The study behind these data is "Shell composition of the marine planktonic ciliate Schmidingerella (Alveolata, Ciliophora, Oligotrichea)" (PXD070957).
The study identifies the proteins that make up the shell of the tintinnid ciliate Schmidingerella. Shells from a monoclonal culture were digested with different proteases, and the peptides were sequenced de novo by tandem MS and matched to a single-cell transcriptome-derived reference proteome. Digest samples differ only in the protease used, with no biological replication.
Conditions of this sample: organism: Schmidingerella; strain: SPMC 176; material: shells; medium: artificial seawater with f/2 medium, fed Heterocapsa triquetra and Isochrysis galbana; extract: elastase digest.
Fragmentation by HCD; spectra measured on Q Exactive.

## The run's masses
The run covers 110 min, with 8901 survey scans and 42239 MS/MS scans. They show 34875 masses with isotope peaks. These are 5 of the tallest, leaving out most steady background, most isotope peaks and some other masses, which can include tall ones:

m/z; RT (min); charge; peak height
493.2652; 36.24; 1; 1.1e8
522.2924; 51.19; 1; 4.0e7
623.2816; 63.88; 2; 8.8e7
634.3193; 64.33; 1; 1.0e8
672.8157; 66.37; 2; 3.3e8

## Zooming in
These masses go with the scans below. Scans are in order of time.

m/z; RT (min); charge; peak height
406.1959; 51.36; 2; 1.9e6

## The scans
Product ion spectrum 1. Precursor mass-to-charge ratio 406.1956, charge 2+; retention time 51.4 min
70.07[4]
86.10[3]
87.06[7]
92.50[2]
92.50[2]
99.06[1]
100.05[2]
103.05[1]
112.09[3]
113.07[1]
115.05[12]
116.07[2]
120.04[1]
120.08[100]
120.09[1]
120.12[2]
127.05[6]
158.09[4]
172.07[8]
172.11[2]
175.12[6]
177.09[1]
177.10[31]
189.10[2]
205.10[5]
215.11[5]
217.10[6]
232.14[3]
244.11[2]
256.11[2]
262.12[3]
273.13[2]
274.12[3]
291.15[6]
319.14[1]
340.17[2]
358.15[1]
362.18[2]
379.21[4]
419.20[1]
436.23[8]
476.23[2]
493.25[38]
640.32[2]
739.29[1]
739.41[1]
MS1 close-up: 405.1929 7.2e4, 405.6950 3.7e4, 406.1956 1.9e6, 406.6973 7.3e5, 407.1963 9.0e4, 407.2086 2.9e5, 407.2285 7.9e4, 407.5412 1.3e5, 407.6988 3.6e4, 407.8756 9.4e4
Fragment matches:
175.12  y(1) +R
232.14  y(2) +G
379.21  y(3) +F
436.23  y(4) +G
493.25  y(5) +G
640.32  y(6) +F
172.07  b(2) +NG
319.14  b(3) +F
158.09  y(1)-NH3
215.11  y(2)-NH3
362.18  y(3)-NH3
419.20  y(4)-NH3
476.23  y(5)-NH3
358.15  b(4)-H2O
87.06  a(1)
291.15  a(3)
115.05  int(GG)
177.10  int(GF-CO)
205.10  int(GF)
262.12  int(GFG)
112.09  imm. R-NH3
120.08  imm. F
Top hit: NGFGGFGR [0.45]; else NGGFGFGR [0.30]
The order of two neighbouring residues is in doubt.

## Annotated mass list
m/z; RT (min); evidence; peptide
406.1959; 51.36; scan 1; NGFGGFGR (only a guess)